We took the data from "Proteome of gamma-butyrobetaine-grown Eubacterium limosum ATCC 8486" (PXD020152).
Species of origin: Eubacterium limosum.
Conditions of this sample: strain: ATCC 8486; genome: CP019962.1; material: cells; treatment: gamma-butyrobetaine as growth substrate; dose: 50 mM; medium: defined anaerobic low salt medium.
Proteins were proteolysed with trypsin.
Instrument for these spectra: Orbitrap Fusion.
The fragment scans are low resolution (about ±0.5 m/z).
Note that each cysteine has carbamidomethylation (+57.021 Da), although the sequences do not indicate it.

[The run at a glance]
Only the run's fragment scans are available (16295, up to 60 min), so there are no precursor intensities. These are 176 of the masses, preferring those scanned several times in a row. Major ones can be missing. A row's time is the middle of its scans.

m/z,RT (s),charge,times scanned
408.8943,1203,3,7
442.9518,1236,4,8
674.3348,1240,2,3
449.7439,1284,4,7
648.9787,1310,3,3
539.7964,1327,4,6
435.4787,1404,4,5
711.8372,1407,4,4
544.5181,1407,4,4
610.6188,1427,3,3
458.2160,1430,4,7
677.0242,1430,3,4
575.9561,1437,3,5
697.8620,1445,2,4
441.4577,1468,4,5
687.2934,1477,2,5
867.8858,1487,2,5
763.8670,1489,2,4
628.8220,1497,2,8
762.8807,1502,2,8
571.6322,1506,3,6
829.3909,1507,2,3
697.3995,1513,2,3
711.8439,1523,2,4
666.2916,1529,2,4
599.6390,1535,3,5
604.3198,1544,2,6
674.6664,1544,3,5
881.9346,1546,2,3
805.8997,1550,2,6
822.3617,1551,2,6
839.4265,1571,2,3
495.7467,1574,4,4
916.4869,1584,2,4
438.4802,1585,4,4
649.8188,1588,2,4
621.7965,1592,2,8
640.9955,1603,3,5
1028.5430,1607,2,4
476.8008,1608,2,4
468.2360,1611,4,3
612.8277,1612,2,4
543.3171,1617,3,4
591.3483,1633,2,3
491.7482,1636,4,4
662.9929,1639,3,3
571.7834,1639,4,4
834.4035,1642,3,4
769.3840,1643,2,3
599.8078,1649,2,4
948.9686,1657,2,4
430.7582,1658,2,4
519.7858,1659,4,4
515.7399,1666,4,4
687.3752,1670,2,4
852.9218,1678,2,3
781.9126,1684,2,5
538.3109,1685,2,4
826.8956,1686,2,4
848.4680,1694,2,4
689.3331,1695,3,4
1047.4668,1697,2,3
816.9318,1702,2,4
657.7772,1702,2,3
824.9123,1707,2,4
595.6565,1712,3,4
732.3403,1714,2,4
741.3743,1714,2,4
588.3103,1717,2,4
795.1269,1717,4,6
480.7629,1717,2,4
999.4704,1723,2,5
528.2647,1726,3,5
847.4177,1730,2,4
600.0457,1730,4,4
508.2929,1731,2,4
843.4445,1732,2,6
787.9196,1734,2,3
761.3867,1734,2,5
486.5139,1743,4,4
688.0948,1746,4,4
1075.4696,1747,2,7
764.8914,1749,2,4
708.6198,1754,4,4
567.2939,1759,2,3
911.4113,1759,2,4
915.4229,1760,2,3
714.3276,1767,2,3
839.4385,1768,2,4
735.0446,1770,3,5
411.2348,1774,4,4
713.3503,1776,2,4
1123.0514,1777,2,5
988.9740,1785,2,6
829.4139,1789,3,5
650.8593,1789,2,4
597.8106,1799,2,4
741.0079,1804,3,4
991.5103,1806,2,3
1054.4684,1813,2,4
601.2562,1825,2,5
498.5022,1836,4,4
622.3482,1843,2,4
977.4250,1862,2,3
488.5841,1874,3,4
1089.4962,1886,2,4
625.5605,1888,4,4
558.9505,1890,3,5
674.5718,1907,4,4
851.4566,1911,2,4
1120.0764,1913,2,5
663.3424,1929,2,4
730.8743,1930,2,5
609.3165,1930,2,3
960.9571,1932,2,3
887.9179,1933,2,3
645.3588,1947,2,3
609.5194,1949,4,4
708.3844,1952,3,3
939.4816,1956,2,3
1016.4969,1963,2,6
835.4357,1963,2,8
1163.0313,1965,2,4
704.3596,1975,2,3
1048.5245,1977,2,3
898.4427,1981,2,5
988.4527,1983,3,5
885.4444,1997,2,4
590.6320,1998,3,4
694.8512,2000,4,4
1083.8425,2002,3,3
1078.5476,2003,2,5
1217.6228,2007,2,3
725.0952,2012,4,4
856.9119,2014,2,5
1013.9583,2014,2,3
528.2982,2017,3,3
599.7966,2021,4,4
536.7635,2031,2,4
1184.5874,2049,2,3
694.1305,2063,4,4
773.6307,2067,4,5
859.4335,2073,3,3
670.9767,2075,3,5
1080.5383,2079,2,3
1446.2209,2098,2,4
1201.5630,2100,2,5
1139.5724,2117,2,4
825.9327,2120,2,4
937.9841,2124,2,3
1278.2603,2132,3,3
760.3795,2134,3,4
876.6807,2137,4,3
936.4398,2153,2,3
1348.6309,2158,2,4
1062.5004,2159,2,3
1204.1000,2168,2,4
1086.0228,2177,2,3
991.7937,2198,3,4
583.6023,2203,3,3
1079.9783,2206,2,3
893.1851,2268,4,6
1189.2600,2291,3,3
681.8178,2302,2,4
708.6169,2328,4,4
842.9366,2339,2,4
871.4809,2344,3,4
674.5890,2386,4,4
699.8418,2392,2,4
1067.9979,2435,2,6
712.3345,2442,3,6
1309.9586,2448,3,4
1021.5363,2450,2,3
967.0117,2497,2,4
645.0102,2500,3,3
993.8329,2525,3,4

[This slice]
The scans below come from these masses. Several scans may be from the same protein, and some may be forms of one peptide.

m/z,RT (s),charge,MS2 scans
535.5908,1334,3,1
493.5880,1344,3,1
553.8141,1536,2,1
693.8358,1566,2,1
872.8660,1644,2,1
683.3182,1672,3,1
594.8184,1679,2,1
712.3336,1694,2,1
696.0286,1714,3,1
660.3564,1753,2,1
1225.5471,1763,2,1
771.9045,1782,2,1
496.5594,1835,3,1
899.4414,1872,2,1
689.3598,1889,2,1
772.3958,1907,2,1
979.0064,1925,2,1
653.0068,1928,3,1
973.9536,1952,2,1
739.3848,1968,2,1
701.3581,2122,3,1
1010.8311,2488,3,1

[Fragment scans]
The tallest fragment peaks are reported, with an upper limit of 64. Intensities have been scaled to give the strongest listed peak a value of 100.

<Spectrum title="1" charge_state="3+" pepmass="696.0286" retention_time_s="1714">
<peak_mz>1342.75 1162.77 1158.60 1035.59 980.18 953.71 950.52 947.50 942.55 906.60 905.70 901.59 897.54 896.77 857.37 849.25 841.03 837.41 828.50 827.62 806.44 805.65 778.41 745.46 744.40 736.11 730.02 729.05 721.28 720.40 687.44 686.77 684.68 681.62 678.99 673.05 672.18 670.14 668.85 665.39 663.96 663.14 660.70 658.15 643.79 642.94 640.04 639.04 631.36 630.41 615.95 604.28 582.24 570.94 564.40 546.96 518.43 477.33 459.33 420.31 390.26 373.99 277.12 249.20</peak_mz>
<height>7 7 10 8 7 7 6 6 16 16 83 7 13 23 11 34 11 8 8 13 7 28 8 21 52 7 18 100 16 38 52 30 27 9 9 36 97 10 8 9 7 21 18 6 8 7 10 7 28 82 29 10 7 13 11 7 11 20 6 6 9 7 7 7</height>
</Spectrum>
Call: EVEEVAGLNGLMDVEQIIK
How sure: less likely
Competing matches: none
Source protein: DNA polymerase III PolC-type (polC, A0ABT5UJ56), if the peptide is right
Fragment assignments: {"729.05": "b14++", "630.41": "y5", "686.77": "y12++", "631.36": "y5 isotope", "827.62": "b8 or y7-NH3", "857.37": "b16++", "564.40": "y10-H2O++", "459.33": "a4"}

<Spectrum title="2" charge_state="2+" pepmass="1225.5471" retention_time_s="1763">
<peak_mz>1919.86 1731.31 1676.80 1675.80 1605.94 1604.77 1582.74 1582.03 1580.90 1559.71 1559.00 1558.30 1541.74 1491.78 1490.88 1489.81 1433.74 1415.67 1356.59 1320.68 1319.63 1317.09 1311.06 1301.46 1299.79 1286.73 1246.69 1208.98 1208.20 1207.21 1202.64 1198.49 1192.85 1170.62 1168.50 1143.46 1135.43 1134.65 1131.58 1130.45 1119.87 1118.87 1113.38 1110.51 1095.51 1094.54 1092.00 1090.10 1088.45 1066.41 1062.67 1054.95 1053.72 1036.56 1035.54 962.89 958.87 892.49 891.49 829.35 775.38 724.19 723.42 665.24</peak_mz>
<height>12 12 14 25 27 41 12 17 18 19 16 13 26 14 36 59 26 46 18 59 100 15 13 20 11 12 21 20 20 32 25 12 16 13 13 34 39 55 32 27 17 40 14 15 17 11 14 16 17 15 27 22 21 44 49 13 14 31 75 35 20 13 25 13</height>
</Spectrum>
Call: NVGEMEDAN(+0.98)GIGQVGSPACGDIMK
How sure: more likely than not
Competing matches: NVGEMEDANGIGQ(+0.98)VGSPACGDIMK - less likely
Source protein: Iron-sulfur cluster assembly scaffold protein NifU (B2M23_07705, A0AAC9QTJ5)
Fragment assignments (best match): {"1319.63": "y13", "891.49": "y8", "1489.81": "y15", "1320.68": "y13 isotope", "1134.65": "y11", "1035.54": "y10", "1415.67": "b14", "1604.77": "y16", "1118.87": "y22++", "1490.88": "y15 isotope", "829.35": "b8-NH3", "1131.58": "b11", "892.49": "y8 isotope", "1605.94": "y16 isotope", "1541.74": "b16-H2O", "1675.80": "y17", "723.42": "y6", "775.38": "b7", "1559.71": "b16", "1676.80": "y17 isotope", "1170.62": "b12-H2O", "1168.50": "y23++", "1919.86": "y19"}

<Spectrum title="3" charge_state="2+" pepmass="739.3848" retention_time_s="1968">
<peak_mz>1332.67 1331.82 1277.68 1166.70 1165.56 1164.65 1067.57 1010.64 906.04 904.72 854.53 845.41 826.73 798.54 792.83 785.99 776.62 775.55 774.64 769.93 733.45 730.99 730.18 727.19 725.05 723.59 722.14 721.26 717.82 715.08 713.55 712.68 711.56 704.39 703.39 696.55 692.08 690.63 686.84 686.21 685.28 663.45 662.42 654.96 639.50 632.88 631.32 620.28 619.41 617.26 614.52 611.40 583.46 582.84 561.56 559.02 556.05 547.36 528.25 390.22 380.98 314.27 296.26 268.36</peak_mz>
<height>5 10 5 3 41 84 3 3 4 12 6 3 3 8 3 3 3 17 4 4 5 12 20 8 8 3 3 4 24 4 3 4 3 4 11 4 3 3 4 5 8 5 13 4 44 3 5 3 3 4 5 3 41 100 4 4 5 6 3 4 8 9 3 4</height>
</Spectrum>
Call: EALPYEIDGMVIK
How sure: almost certain
Competing matches: none
Source protein: DNA ligase (ligA, A0ABT5UTA0)
Fragment assignments: {"582.84": "y10++", "1164.65": "y10", "639.50": "y11++", "1165.56": "y10 isotope", "730.18": "prec-H2O++", "775.55": "y7", "662.42": "y6", "904.72": "y8", "703.39": "b6", "1331.82": "b12 or y12-NH3", "314.27": "b3", "685.28": "b6-H2O", "798.54": "b7-H2O", "547.36": "y5", "1277.68": "y11", "663.45": "y6 isotope", "704.39": "b6 isotope", "1067.57": "y9", "296.26": "b3-H2O", "776.62": "y7 isotope"}

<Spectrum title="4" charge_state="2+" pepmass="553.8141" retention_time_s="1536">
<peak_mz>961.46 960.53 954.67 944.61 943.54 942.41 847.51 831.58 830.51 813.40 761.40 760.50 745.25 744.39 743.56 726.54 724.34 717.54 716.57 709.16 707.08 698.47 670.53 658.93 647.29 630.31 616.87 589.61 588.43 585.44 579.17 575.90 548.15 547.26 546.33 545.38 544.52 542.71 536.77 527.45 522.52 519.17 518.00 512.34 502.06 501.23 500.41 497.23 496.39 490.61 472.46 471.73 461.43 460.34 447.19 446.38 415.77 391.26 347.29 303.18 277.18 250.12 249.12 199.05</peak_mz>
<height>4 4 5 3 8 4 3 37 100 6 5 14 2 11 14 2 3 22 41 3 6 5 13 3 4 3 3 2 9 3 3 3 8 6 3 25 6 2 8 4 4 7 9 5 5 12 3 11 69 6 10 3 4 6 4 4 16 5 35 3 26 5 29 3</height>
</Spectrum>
Call: YLNQQISIK
How sure: almost certain
Competing matches: none
Source protein: Protein translocase subunit SecD (secD, A0ABT5UKU2)
Fragment assignments: {"830.51": "y7", "716.57": "y6", "831.58": "y7 isotope", "347.29": "y3", "249.12": "a2", "277.18": "b2", "717.54": "y6 isotope", "415.77": "y7++", "760.50": "b6", "501.23": "b4-H2O", "472.46": "y8++", "588.43": "y5", "943.54": "y8 or b8-NH3", "460.34": "y4", "502.06": "b4-H2O isotope", "391.26": "b3", "698.47": "y6-H2O", "761.40": "b6 isotope", "960.53": "b8", "647.29": "b5", "847.51": "b7", "630.31": "b5-NH3", "589.61": "y5 isotope"}

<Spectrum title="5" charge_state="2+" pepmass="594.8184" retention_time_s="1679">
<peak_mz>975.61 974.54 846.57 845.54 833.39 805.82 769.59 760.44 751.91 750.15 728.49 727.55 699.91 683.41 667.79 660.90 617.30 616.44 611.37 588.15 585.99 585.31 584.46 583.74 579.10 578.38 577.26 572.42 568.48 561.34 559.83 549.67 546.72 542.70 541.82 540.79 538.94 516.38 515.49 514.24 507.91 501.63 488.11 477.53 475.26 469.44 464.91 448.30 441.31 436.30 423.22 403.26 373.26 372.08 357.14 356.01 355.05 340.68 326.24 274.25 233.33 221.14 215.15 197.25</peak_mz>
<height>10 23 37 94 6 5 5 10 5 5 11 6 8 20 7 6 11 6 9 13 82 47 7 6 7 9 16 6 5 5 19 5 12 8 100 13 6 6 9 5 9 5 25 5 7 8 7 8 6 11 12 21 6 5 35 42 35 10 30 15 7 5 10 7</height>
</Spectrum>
Call: LTEPMTLEVR
How sure: almost certain
Competing matches: none
Source protein: DNA ligase (ligA, A0ABT5UTA0)
Fragment assignments: {"845.54": "y7", "585.99": "prec-H2O++", "846.57": "y7 isotope", "326.24": "b3-H2O", "974.54": "y8", "403.26": "y3", "274.25": "y2", "423.22": "b4-H2O", "617.30": "y5", "215.15": "b2", "975.61": "y8 isotope", "197.25": "b2-H2O", "572.42": "b5", "441.31": "b4", "516.38": "y4"}

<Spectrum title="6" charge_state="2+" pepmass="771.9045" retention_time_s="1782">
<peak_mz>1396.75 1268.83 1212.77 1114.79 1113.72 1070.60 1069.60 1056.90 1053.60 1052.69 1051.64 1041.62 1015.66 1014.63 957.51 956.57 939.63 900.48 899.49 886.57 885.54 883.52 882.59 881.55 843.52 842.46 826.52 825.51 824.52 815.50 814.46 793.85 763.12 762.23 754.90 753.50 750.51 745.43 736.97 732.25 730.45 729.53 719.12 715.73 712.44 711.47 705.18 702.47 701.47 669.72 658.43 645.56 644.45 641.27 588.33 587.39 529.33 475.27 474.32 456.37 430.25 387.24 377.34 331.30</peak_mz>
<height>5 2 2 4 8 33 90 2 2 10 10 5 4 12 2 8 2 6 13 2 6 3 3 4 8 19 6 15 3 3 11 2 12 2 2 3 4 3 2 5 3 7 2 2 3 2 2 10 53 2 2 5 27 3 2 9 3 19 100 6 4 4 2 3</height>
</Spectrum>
Call: NSEVVEALGGLPTEK
How sure: almost certain
Competing matches: none
Source protein: Iron-sulfur cluster assembly scaffold protein NifU (B2M23_07705, A0AAC9QTJ5)
Fragment assignments: {"474.32": "y4", "1069.60": "b11", "701.47": "y7", "1070.60": "b11 isotope", "644.45": "y6", "842.46": "b8", "475.27": "y4 isotope", "825.51": "b8-NH3", "899.49": "b9", "1014.63": "y10", "763.12": "prec-H2O++", "814.46": "y8", "702.47": "y7 isotope", "1052.69": "b11-NH3", "1051.64": "b11-H2O", "587.39": "y5", "956.57": "b10", "1113.72": "y11", "843.52": "b8 isotope", "729.53": "b7", "826.52": "b8-NH3 isotope", "885.54": "y9", "900.48": "b9 isotope", "456.37": "y4-H2O", "645.56": "y6 isotope", "1396.75": "b14", "1041.62": "a11", "1114.79": "y11 isotope", "1015.66": "y10 isotope", "881.55": "b9-H2O", "430.25": "b4", "641.27": "b6-NH3", "712.44": "b7-NH3", "529.33": "b5", "815.50": "y8 isotope", "824.52": "b8-H2O", "331.30": "b3", "730.45": "b7 isotope", "658.43": "b6", "1053.60": "b11-NH3 isotope", "957.51": "b10 isotope", "711.47": "b7-H2O", "377.34": "y3", "588.33": "y5 isotope", "886.57": "y9 isotope", "1212.77": "y12"}

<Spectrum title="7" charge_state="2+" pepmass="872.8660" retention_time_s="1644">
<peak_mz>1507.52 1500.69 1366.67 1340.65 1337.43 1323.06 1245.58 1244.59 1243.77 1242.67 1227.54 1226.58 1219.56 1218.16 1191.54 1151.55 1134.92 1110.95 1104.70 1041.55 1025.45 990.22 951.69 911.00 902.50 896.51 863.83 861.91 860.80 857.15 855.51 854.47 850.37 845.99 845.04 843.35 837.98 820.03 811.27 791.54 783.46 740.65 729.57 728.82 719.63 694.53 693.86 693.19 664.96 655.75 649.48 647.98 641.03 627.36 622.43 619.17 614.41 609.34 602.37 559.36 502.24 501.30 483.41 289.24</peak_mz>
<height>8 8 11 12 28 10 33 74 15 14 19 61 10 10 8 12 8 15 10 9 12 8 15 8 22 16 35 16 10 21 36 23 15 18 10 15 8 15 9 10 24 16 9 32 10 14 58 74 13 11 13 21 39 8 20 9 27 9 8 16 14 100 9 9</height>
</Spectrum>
Call: GSYAFDDSGCALPDGGR
How sure: almost certain
Competing matches: none
Source protein: D-lactate dehydrogenase (cytochrome) (B2M23_12030, A0AAC9QV86)
Fragment assignments: {"501.30": "y5", "1244.59": "b12", "1226.58": "b12-H2O", "863.83": "prec-H2O++", "1245.58": "b12 isotope", "614.41": "y6", "902.50": "y9", "1227.54": "b12-H2O isotope", "843.35": "b8", "502.24": "y5 isotope", "1366.67": "y13", "719.63": "y14++", "1219.56": "y12", "289.24": "y3"}

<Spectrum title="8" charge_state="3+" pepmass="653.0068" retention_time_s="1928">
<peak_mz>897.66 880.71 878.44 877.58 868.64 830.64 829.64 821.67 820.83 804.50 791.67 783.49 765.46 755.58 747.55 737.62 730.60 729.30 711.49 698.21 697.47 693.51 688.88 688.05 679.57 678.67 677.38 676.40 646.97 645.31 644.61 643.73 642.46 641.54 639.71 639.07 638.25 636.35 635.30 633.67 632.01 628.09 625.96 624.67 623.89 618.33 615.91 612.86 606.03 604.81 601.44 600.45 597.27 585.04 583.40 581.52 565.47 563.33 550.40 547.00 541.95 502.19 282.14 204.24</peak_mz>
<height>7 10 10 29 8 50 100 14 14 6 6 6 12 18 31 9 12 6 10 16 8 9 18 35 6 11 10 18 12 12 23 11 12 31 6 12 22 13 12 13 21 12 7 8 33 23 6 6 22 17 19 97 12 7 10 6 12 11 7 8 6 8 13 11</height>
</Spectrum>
Call: VSIPSVQDQQQALDMIGK
How sure: almost certain
Competing matches: none
Source protein: Protein translocase subunit SecD (secD, A0ABT5UKU2)
Fragment assignments: {"829.64": "y15++", "688.05": "y12++", "623.89": "y11++", "641.54": "b12++", "747.55": "y7", "606.03": "b11++", "676.40": "y6", "755.58": "b14++", "698.21": "b13++", "282.14": "b3-H2O or y5++", "563.33": "y5", "204.24": "y2", "677.38": "y6 isotope", "711.49": "b7", "583.40": "b6", "737.62": "y13++", "502.19": "y9++", "868.64": "b16-H2O++", "729.30": "y7-H2O", "541.95": "b10++"}

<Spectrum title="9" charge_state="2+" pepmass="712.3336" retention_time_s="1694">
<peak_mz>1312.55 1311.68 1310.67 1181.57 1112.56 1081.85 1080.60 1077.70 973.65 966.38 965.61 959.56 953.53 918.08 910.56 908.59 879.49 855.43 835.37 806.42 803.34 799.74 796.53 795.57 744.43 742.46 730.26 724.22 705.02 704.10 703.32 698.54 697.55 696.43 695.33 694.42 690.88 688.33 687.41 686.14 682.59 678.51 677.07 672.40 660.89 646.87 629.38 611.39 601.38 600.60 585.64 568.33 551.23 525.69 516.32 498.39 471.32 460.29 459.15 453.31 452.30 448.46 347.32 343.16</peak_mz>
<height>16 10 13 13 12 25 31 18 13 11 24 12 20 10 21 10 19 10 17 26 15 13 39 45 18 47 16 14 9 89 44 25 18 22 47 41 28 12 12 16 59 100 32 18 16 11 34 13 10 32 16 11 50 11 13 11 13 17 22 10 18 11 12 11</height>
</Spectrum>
Call: IN(+0.98)DDGIVEDASFK
How sure: highly likely
Competing matches: none
Source protein: Iron-sulfur cluster assembly scaffold protein NifU (B2M23_07705, A0AAC9QTJ5)
Fragment assignments: {"795.57": "y7", "703.32": "prec-H2O++", "629.38": "b6", "1080.60": "y10", "965.61": "y9", "696.43": "y6", "459.15": "b4", "452.30": "y4", "516.32": "b5", "611.39": "b6-H2O", "1310.67": "y12", "1112.56": "b11-H2O", "908.59": "y8", "1311.68": "y12 isotope"}

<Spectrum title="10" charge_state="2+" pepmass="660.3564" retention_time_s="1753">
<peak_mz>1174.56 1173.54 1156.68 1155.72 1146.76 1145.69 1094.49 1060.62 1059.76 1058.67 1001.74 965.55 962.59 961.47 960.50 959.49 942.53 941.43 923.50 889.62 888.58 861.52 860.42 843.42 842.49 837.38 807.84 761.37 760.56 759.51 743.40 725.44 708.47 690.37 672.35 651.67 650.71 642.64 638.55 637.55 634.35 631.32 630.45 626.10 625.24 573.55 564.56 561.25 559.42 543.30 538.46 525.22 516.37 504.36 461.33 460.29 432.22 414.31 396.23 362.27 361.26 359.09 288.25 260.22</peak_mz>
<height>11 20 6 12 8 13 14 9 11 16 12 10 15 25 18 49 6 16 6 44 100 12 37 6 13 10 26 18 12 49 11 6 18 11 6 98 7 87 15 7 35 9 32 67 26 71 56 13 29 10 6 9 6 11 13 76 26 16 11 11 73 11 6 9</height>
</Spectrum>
Call: SSSGLEEAVVTLK
How sure: almost certain
Competing matches: none
Source protein: Protein translocase subunit SecD (secD, A0ABT5UKU2)
Fragment assignments: {"888.58": "y8", "651.67": "prec-H2O++", "460.29": "y4", "361.26": "y3", "573.55": "y11++", "959.49": "b10", "759.51": "y7", "889.62": "y8 isotope", "860.42": "b9", "630.45": "y6", "559.42": "y5", "432.22": "b5", "1173.54": "b12", "761.37": "b8", "960.50": "b10 isotope", "941.43": "b10-H2O", "1058.67": "y10", "414.31": "b5-H2O", "461.33": "y4 isotope", "842.49": "b9-H2O", "561.25": "b6", "1145.69": "y11", "760.56": "y7 isotope", "861.52": "b9 isotope", "1001.74": "y9", "743.40": "b8-H2O", "1059.76": "y10 isotope", "690.37": "b7", "1174.56": "b12 isotope", "362.27": "y3 isotope", "543.30": "b6-H2O", "631.32": "y6 isotope", "260.22": "y2", "1146.76": "y11 isotope", "672.35": "b7-H2O", "942.53": "b10-H2O isotope"}

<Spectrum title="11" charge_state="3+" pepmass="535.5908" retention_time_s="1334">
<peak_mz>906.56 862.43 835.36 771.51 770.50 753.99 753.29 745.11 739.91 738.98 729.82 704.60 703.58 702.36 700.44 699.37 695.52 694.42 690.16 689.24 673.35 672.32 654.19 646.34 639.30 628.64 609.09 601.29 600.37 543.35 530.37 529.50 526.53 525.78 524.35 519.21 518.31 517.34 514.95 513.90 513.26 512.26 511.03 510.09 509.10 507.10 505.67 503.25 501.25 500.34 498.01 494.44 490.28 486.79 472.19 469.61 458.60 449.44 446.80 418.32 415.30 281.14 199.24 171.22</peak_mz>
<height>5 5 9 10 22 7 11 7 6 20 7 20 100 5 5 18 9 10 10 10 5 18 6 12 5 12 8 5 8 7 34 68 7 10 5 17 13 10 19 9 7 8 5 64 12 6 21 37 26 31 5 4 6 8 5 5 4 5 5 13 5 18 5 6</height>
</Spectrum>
Call: KVCPDVAYCVEHK
How sure: almost certain
Competing matches: none
Source protein: DNA ligase (ligA, A0ABT5UTA0)
Fragment assignments: {"529.50": "prec-H2O+++", "503.25": "y8++", "770.50": "b7", "738.98": "y12++", "672.32": "y5", "699.37": "b6", "418.32": "y6++", "771.51": "b7 isotope", "689.24": "y11++", "835.36": "y6", "512.26": "y4", "700.44": "b6 isotope", "906.56": "y7", "673.35": "y5 isotope"}

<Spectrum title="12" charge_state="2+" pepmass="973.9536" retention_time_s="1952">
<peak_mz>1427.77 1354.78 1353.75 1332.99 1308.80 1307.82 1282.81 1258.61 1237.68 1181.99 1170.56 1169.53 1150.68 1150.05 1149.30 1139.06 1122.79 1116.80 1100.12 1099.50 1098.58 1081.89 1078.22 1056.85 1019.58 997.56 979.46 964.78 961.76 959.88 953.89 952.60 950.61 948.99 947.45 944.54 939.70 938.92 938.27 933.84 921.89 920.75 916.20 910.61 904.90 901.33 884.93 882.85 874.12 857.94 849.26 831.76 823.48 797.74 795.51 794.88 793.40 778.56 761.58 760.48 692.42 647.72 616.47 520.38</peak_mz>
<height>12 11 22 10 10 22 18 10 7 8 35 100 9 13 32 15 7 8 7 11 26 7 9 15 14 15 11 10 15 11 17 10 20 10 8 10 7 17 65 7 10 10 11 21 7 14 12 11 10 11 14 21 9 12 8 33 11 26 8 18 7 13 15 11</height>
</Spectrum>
Call: TFGCGAAIATSSMATEMIK
How sure: almost certain
Competing matches: none
Source protein: Iron-sulfur cluster assembly scaffold protein NifU (B2M23_07705, A0AAC9QTJ5)
Fragment assignments: {"1169.53": "y11", "1170.56": "y11 isotope", "1098.58": "y10", "778.56": "b8", "1353.75": "y13", "910.61": "y8", "950.61": "b10", "760.48": "b8-H2O", "1282.81": "y12", "997.56": "y9", "1019.58": "b11-H2O", "1427.77": "b15", "1354.78": "y13 isotope", "520.38": "y4", "1099.50": "y10 isotope", "823.48": "y7", "761.58": "b8-H2O isotope", "692.42": "y6", "1237.68": "b13-H2O"}

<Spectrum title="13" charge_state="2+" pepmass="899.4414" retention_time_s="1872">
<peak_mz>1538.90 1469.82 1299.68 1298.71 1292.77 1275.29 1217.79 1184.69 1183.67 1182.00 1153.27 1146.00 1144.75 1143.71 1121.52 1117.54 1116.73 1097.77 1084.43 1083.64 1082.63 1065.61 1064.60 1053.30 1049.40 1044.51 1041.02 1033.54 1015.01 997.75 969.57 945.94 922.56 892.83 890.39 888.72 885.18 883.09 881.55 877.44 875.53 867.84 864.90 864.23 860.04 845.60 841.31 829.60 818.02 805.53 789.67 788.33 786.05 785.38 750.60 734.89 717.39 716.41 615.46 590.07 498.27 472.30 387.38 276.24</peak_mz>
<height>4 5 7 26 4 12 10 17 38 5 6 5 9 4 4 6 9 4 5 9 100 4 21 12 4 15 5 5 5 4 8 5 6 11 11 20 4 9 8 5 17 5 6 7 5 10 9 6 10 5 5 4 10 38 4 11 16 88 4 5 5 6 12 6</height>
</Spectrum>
Call: DITGLDPQEIPLDDEK
How sure: almost certain
Competing matches: none
Source protein: DNA polymerase III PolC-type (polC, A0ABT5UJ56)
Fragment assignments: {"1082.63": "b10", "716.41": "y6", "1183.67": "y10", "785.38": "y14++", "1298.71": "y11", "1064.60": "b10-H2O", "1184.69": "y10 isotope", "717.39": "y6 isotope", "387.38": "b4", "890.39": "prec-H2O++", "734.89": "y13++", "1083.64": "b10 isotope", "969.57": "b9", "1299.68": "y11 isotope", "829.60": "y7", "472.30": "a5", "276.24": "y2", "1292.77": "b12", "615.46": "b6"}

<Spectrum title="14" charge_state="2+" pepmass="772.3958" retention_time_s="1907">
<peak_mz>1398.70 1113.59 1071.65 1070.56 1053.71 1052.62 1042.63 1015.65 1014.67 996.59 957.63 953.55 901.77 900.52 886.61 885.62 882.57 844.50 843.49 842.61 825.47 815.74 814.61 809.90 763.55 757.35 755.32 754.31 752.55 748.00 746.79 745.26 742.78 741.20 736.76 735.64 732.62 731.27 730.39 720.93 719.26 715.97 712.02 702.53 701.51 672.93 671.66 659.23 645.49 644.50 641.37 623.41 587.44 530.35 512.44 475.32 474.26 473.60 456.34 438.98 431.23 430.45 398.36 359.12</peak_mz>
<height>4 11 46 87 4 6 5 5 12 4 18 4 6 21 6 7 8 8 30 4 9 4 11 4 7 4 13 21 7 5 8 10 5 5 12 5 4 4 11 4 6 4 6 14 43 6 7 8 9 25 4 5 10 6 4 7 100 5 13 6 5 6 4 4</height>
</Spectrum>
Compared with scan 6, this peptide measures about 0.98 Da heavier. The peaks in common include scan 6's y4, y5, y6, y7, y8, y9, y10 and y11.
Call: N(+0.98)SEVVEALGGLPTEK
How sure: almost certain
Competing matches: none
Source protein: Iron-sulfur cluster assembly scaffold protein NifU (B2M23_07705, A0AAC9QTJ5)
Fragment assignments: {"474.26": "y4", "1070.56": "b11", "1071.65": "b11 isotope", "701.51": "y7", "843.49": "b8", "644.50": "y6", "900.52": "b9", "957.63": "b10", "702.53": "y7 isotope", "456.34": "y4-H2O", "1014.67": "y10", "730.39": "b7", "1113.59": "y11", "814.61": "y8", "587.44": "y5", "825.47": "b8-H2O", "645.49": "y6 isotope", "882.57": "b9-H2O", "844.50": "b8 isotope", "659.23": "b6", "475.32": "y4 isotope", "763.55": "prec-H2O++", "885.62": "y9", "671.66": "y13++", "530.35": "b5", "1052.62": "b11-H2O", "1015.65": "y10 isotope", "1042.63": "a11", "815.74": "y8 isotope", "731.27": "b7 isotope", "641.37": "b6-H2O", "996.59": "y10-H2O", "512.44": "b5-H2O"}

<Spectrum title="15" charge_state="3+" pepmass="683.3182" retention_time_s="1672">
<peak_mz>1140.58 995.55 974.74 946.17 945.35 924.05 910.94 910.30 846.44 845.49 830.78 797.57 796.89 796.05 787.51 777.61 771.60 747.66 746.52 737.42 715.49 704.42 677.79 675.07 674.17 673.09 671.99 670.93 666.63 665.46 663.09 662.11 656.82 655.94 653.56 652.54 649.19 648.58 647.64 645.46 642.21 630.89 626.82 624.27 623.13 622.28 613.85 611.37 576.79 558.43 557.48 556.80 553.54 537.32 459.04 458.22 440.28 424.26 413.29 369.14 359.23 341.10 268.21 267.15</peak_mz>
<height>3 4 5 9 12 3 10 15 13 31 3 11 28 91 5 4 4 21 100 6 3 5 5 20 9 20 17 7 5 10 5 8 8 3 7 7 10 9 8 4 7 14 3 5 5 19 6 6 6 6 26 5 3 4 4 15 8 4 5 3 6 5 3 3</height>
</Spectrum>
Call: TGAEVVFTMPAHCPVCGSK
How sure: almost certain
Competing matches: none
Source protein: DNA ligase (ligA, A0ABT5UTA0)
Fragment assignments: {"746.52": "y13++", "796.05": "y14++", "845.49": "y15++", "557.48": "b6", "673.09": "y12++", "622.28": "y11++", "458.22": "b5", "910.30": "y16++", "630.89": "y17+++", "440.28": "b5-H2O", "647.64": "y6", "359.23": "b4", "558.43": "b6 isotope", "704.42": "b7", "459.04": "b5 isotope"}

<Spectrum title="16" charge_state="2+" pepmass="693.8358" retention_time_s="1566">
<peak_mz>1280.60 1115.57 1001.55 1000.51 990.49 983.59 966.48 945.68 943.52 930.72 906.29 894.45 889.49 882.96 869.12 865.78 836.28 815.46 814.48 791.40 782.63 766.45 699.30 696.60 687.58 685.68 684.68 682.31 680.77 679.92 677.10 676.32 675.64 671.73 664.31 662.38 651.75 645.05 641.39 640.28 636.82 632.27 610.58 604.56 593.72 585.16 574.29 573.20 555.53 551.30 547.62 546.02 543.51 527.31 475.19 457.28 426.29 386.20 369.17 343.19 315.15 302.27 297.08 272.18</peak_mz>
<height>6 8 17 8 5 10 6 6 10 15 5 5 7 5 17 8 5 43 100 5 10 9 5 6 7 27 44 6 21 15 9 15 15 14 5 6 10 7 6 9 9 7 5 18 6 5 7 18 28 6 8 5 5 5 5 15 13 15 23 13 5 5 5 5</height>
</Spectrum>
Call: EEQGEPLFANPR
How sure: almost certain
Competing matches: none
Source protein: DNA ligase (ligA, A0ABT5UTA0)
Fragment assignments: {"814.48": "y7", "684.68": "prec-H2O++", "815.46": "y7 isotope", "369.17": "b3-H2O or y3-NH3", "573.20": "b5", "1001.55": "b9", "457.28": "y4", "386.20": "y3", "426.29": "b4-H2O", "983.59": "y9-NH3 or b9-H2O", "943.52": "y8", "1000.51": "y9", "1115.57": "b10", "574.29": "b5 isotope", "272.18": "y2"}

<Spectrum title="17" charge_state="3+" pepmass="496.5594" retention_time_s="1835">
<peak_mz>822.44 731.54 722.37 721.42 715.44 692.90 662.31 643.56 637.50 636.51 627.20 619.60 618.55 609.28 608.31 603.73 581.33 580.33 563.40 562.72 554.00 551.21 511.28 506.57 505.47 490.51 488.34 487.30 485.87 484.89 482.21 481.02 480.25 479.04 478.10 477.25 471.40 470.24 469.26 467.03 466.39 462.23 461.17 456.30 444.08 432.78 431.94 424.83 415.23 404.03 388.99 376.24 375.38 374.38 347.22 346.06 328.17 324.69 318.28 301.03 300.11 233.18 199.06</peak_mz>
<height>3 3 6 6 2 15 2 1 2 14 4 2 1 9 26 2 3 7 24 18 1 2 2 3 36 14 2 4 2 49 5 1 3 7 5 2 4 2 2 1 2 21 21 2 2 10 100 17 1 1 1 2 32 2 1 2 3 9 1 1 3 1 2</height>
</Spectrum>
Call: ESFDFLTHCGFK
How sure: almost certain
Competing matches: none
Source protein: DNA ligase (ligA, A0ABT5UTA0)
Fragment assignments: {"431.94": "y7++", "505.47": "y8++", "375.38": "y6++", "608.31": "b5-H2O", "461.17": "b4-H2O", "562.72": "y9++", "424.83": "y10+++", "490.51": "prec-H2O+++", "636.51": "y10++", "324.69": "y5++", "609.28": "b5-H2O isotope", "479.04": "b4", "346.06": "b3-H2O", "199.06": "b2-H2O", "511.28": "y4"}

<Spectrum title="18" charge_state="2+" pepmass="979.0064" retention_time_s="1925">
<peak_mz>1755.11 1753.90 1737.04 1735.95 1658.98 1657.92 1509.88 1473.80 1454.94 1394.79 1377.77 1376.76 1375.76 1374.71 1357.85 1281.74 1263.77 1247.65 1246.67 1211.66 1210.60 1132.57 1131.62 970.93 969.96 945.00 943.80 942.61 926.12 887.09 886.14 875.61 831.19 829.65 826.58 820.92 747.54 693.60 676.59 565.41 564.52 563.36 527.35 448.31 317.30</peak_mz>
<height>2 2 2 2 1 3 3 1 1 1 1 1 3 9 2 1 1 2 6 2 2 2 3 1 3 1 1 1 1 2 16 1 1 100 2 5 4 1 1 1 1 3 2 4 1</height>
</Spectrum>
The same neutral mass as scan 8, at another charge and at about the same time. Shared peaks include scan 8's y5, y7 and y15++.
Call: VSIPSVQDQQQALDMIGK
How sure: almost certain
Competing matches: none
Source protein: Protein translocase subunit SecD (secD, A0ABT5UKU2)
Fragment assignments: {"829.65": "y15++", "886.14": "y16++", "1374.71": "y12", "1246.67": "y11", "747.54": "y7", "448.31": "y4", "1509.88": "b14", "1131.62": "y10", "563.36": "y5", "969.96": "prec-H2O++", "1657.92": "y15", "1375.76": "y12 isotope", "1735.95": "b16-H2O", "1247.65": "y11 isotope", "1210.60": "b11", "1132.57": "y10 isotope", "1211.66": "b11 isotope", "1658.98": "y15 isotope", "1394.79": "b13", "317.30": "y3", "564.52": "y5 isotope", "1281.74": "b12"}

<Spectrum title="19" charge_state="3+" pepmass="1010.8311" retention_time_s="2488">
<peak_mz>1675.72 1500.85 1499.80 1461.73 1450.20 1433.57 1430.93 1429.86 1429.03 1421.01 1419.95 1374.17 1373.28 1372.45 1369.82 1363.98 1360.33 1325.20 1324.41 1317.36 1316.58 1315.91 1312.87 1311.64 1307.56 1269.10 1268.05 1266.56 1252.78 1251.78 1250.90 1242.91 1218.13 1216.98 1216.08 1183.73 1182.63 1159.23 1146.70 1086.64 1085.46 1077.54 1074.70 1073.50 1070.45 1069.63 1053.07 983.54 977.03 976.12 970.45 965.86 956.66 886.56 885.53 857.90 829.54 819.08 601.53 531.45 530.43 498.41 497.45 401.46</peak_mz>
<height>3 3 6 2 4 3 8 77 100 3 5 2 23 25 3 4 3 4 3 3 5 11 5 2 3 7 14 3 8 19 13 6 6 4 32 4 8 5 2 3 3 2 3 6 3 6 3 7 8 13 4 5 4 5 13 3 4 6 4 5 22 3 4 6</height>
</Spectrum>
Call: VNVAITN(+0.98)GEAVIEGMADMEEAGNLAELIR
How sure: highly likely
Competing matches: none
Source protein: Protein translocase subunit SecD (secD, A0ABT5UKU2)
Fragment assignments: {"1429.03": "b28++", "1372.45": "b27++", "530.43": "y4", "1268.05": "y24++", "1250.90": "b25++", "885.53": "y8", "1315.91": "b26++", "1182.63": "b12", "401.46": "y3", "1069.63": "b11", "1499.80": "b15", "531.45": "y4 isotope", "1159.23": "b23++", "886.56": "y8 isotope", "601.53": "y5", "497.45": "b5", "1183.73": "b12 isotope", "956.66": "y9", "970.45": "b10", "1500.85": "b15 isotope", "1070.45": "b11 isotope", "1324.41": "y25++", "1311.64": "b13"}

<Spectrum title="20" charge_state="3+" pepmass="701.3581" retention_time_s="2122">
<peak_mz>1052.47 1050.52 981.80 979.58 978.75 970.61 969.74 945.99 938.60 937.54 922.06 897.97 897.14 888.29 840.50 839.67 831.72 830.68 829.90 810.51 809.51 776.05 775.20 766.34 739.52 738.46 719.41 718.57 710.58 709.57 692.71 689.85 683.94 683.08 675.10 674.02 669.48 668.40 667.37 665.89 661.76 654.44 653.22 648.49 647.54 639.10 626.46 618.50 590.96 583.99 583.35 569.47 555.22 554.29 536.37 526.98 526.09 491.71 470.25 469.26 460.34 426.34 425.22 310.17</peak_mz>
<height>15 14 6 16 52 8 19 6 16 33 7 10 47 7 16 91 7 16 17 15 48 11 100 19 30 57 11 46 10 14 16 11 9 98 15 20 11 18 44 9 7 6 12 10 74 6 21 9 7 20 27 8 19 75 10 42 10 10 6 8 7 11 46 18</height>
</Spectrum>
Call: IHCSVLAAEAIQAAIEDYK
How sure: almost certain
Competing matches: none
Source protein: Iron-sulfur cluster assembly scaffold protein NifU (B2M23_07705, A0AAC9QTJ5)
Fragment assignments: {"775.20": "b15++", "683.08": "b13++", "839.67": "b16++", "554.29": "y4", "647.54": "b12++", "738.46": "y6", "978.75": "b18++", "809.51": "y7", "897.14": "b17++", "718.57": "b14++", "425.22": "y3", "667.37": "y5", "526.98": "b10++", "937.54": "y8", "739.52": "y6 isotope", "583.35": "b11++", "674.02": "b13-H2O++", "555.22": "y4 isotope", "969.74": "b18-H2O++", "668.40": "y5 isotope", "310.17": "y2", "938.60": "y8 isotope", "810.51": "y7 isotope", "1052.47": "b10", "1050.52": "y9", "709.57": "b14-H2O++", "426.34": "y3 isotope", "526.09": "y9++", "469.26": "y8++"}

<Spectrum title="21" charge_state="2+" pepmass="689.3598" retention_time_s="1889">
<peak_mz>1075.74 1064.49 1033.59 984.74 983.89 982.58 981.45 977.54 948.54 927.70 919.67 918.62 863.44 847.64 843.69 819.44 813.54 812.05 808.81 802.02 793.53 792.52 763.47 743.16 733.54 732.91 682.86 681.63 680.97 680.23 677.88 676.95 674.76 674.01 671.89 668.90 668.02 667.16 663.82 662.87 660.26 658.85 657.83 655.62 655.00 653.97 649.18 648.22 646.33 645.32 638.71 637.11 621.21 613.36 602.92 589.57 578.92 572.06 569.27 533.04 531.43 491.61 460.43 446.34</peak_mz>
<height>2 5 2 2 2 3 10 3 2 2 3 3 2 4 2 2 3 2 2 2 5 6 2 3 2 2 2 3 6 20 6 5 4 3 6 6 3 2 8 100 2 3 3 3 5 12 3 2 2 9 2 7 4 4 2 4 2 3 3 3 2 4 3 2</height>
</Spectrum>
Call: LSLSNAFNAGDLR
How sure: almost certain
Competing matches: none
Source protein: DNA ligase (ligA, A0ABT5UTA0)
Fragment assignments: {"680.23": "prec-H2O++", "645.32": "y6", "792.52": "y7", "1064.49": "y10", "569.27": "b6-NH3", "460.43": "y4", "918.62": "b9", "977.54": "y9", "531.43": "y5", "733.54": "b7", "646.33": "y6 isotope"}

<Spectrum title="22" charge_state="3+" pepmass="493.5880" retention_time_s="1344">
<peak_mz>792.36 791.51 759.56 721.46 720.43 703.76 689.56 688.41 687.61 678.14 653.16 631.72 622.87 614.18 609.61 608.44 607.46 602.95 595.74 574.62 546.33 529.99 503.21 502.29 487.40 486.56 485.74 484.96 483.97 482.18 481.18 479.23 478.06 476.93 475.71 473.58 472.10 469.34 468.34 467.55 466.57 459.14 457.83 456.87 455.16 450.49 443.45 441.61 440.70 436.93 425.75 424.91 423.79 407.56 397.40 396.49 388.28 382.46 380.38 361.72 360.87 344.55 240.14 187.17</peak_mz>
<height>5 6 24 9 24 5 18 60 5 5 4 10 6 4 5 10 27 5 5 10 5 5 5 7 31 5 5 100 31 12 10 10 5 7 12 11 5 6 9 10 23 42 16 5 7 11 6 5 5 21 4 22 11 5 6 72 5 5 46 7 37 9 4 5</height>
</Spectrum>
Call: KTDYVLAGENPGSK
How sure: almost certain
Competing matches: none
Source protein: DNA ligase (ligA, A0ABT5UTA0)
Fragment assignments: {"396.49": "b7++", "688.41": "y7", "380.38": "y8++", "360.87": "b6++", "607.46": "b5", "759.56": "y8", "720.43": "b6", "424.91": "b8++", "436.93": "y9++", "689.56": "y7 isotope", "608.44": "b5 isotope", "721.46": "b6 isotope", "502.29": "y5", "791.51": "b7", "486.56": "y10++", "388.28": "y4"}

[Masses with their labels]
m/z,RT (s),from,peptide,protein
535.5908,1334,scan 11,KVCPDVAYCVEHK,ligA
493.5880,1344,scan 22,KTDYVLAGENPGSK,ligA
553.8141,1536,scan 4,YLNQQISIK,secD
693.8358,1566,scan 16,EEQGEPLFANPR,ligA
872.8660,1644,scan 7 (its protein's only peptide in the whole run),GSYAFDDSGCALPDGGR,D-lactate dehydrogenase (cytochrome) (A0AAC9QV86) (rests on one peptide)
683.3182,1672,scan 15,TGAEVVFTMPAHCPVCGSK,ligA
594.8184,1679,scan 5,LTEPMTLEVR,ligA
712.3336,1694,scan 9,IN(+0.98)DDGIVEDASFK,Iron-sulfur cluster assembly scaffold protein NifU (A0AAC9QTJ5)
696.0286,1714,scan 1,EVEEVAGLNGLMDVEQIIK (only a guess),"polC, if the peptide is right"
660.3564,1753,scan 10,SSSGLEEAVVTLK,secD
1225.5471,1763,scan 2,NVGEMEDAN(+0.98)GIGQVGSPACGDIMK (uncertain),Iron-sulfur cluster assembly scaffold protein NifU (A0AAC9QTJ5)
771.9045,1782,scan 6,NSEVVEALGGLPTEK,Iron-sulfur cluster assembly scaffold protein NifU (A0AAC9QTJ5)
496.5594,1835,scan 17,ESFDFLTHCGFK,ligA
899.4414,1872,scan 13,DITGLDPQEIPLDDEK,polC
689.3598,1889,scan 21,LSLSNAFNAGDLR,ligA
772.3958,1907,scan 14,N(+0.98)SEVVEALGGLPTEK,Iron-sulfur cluster assembly scaffold protein NifU (A0AAC9QTJ5)
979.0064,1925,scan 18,VSIPSVQDQQQALDMIGK,secD
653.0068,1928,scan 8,VSIPSVQDQQQALDMIGK,secD
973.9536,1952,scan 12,TFGCGAAIATSSMATEMIK,Iron-sulfur cluster assembly scaffold protein NifU (A0AAC9QTJ5)
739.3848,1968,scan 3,EALPYEIDGMVIK,ligA
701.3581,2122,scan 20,IHCSVLAAEAIQAAIEDYK,Iron-sulfur cluster assembly scaffold protein NifU (A0AAC9QTJ5)
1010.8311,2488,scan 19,VNVAITN(+0.98)GEAVIEGMADMEEAGNLAELIR,secD

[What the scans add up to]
- Scans 2, 6, 9, 12, 14 and 20: 5 peptides of Iron-sulfur cluster assembly scaffold protein NifU (B2M23_07705, A0AAC9QTJ5). These scans cover residues 17-40, 45-76 and 88-121 of its 126 residues.
- Scans 3, 5, 11, 15, 16, 17, 21 and 22: 8 peptides of DNA ligase (ligA, A0ABT5UTA0). These scans cover residues 84-96, 104-116, 160-169, 187-198, 238-249, 275-287, 393-411 and 629-642 of its 666 residues.
- Scans 4, 8, 10, 18 and 19: 4 peptides of Protein translocase subunit SecD (secD, A0ABT5UKU2). These scans cover residues 105-122, 152-164, 180-188 and 199-227 of its 419 residues.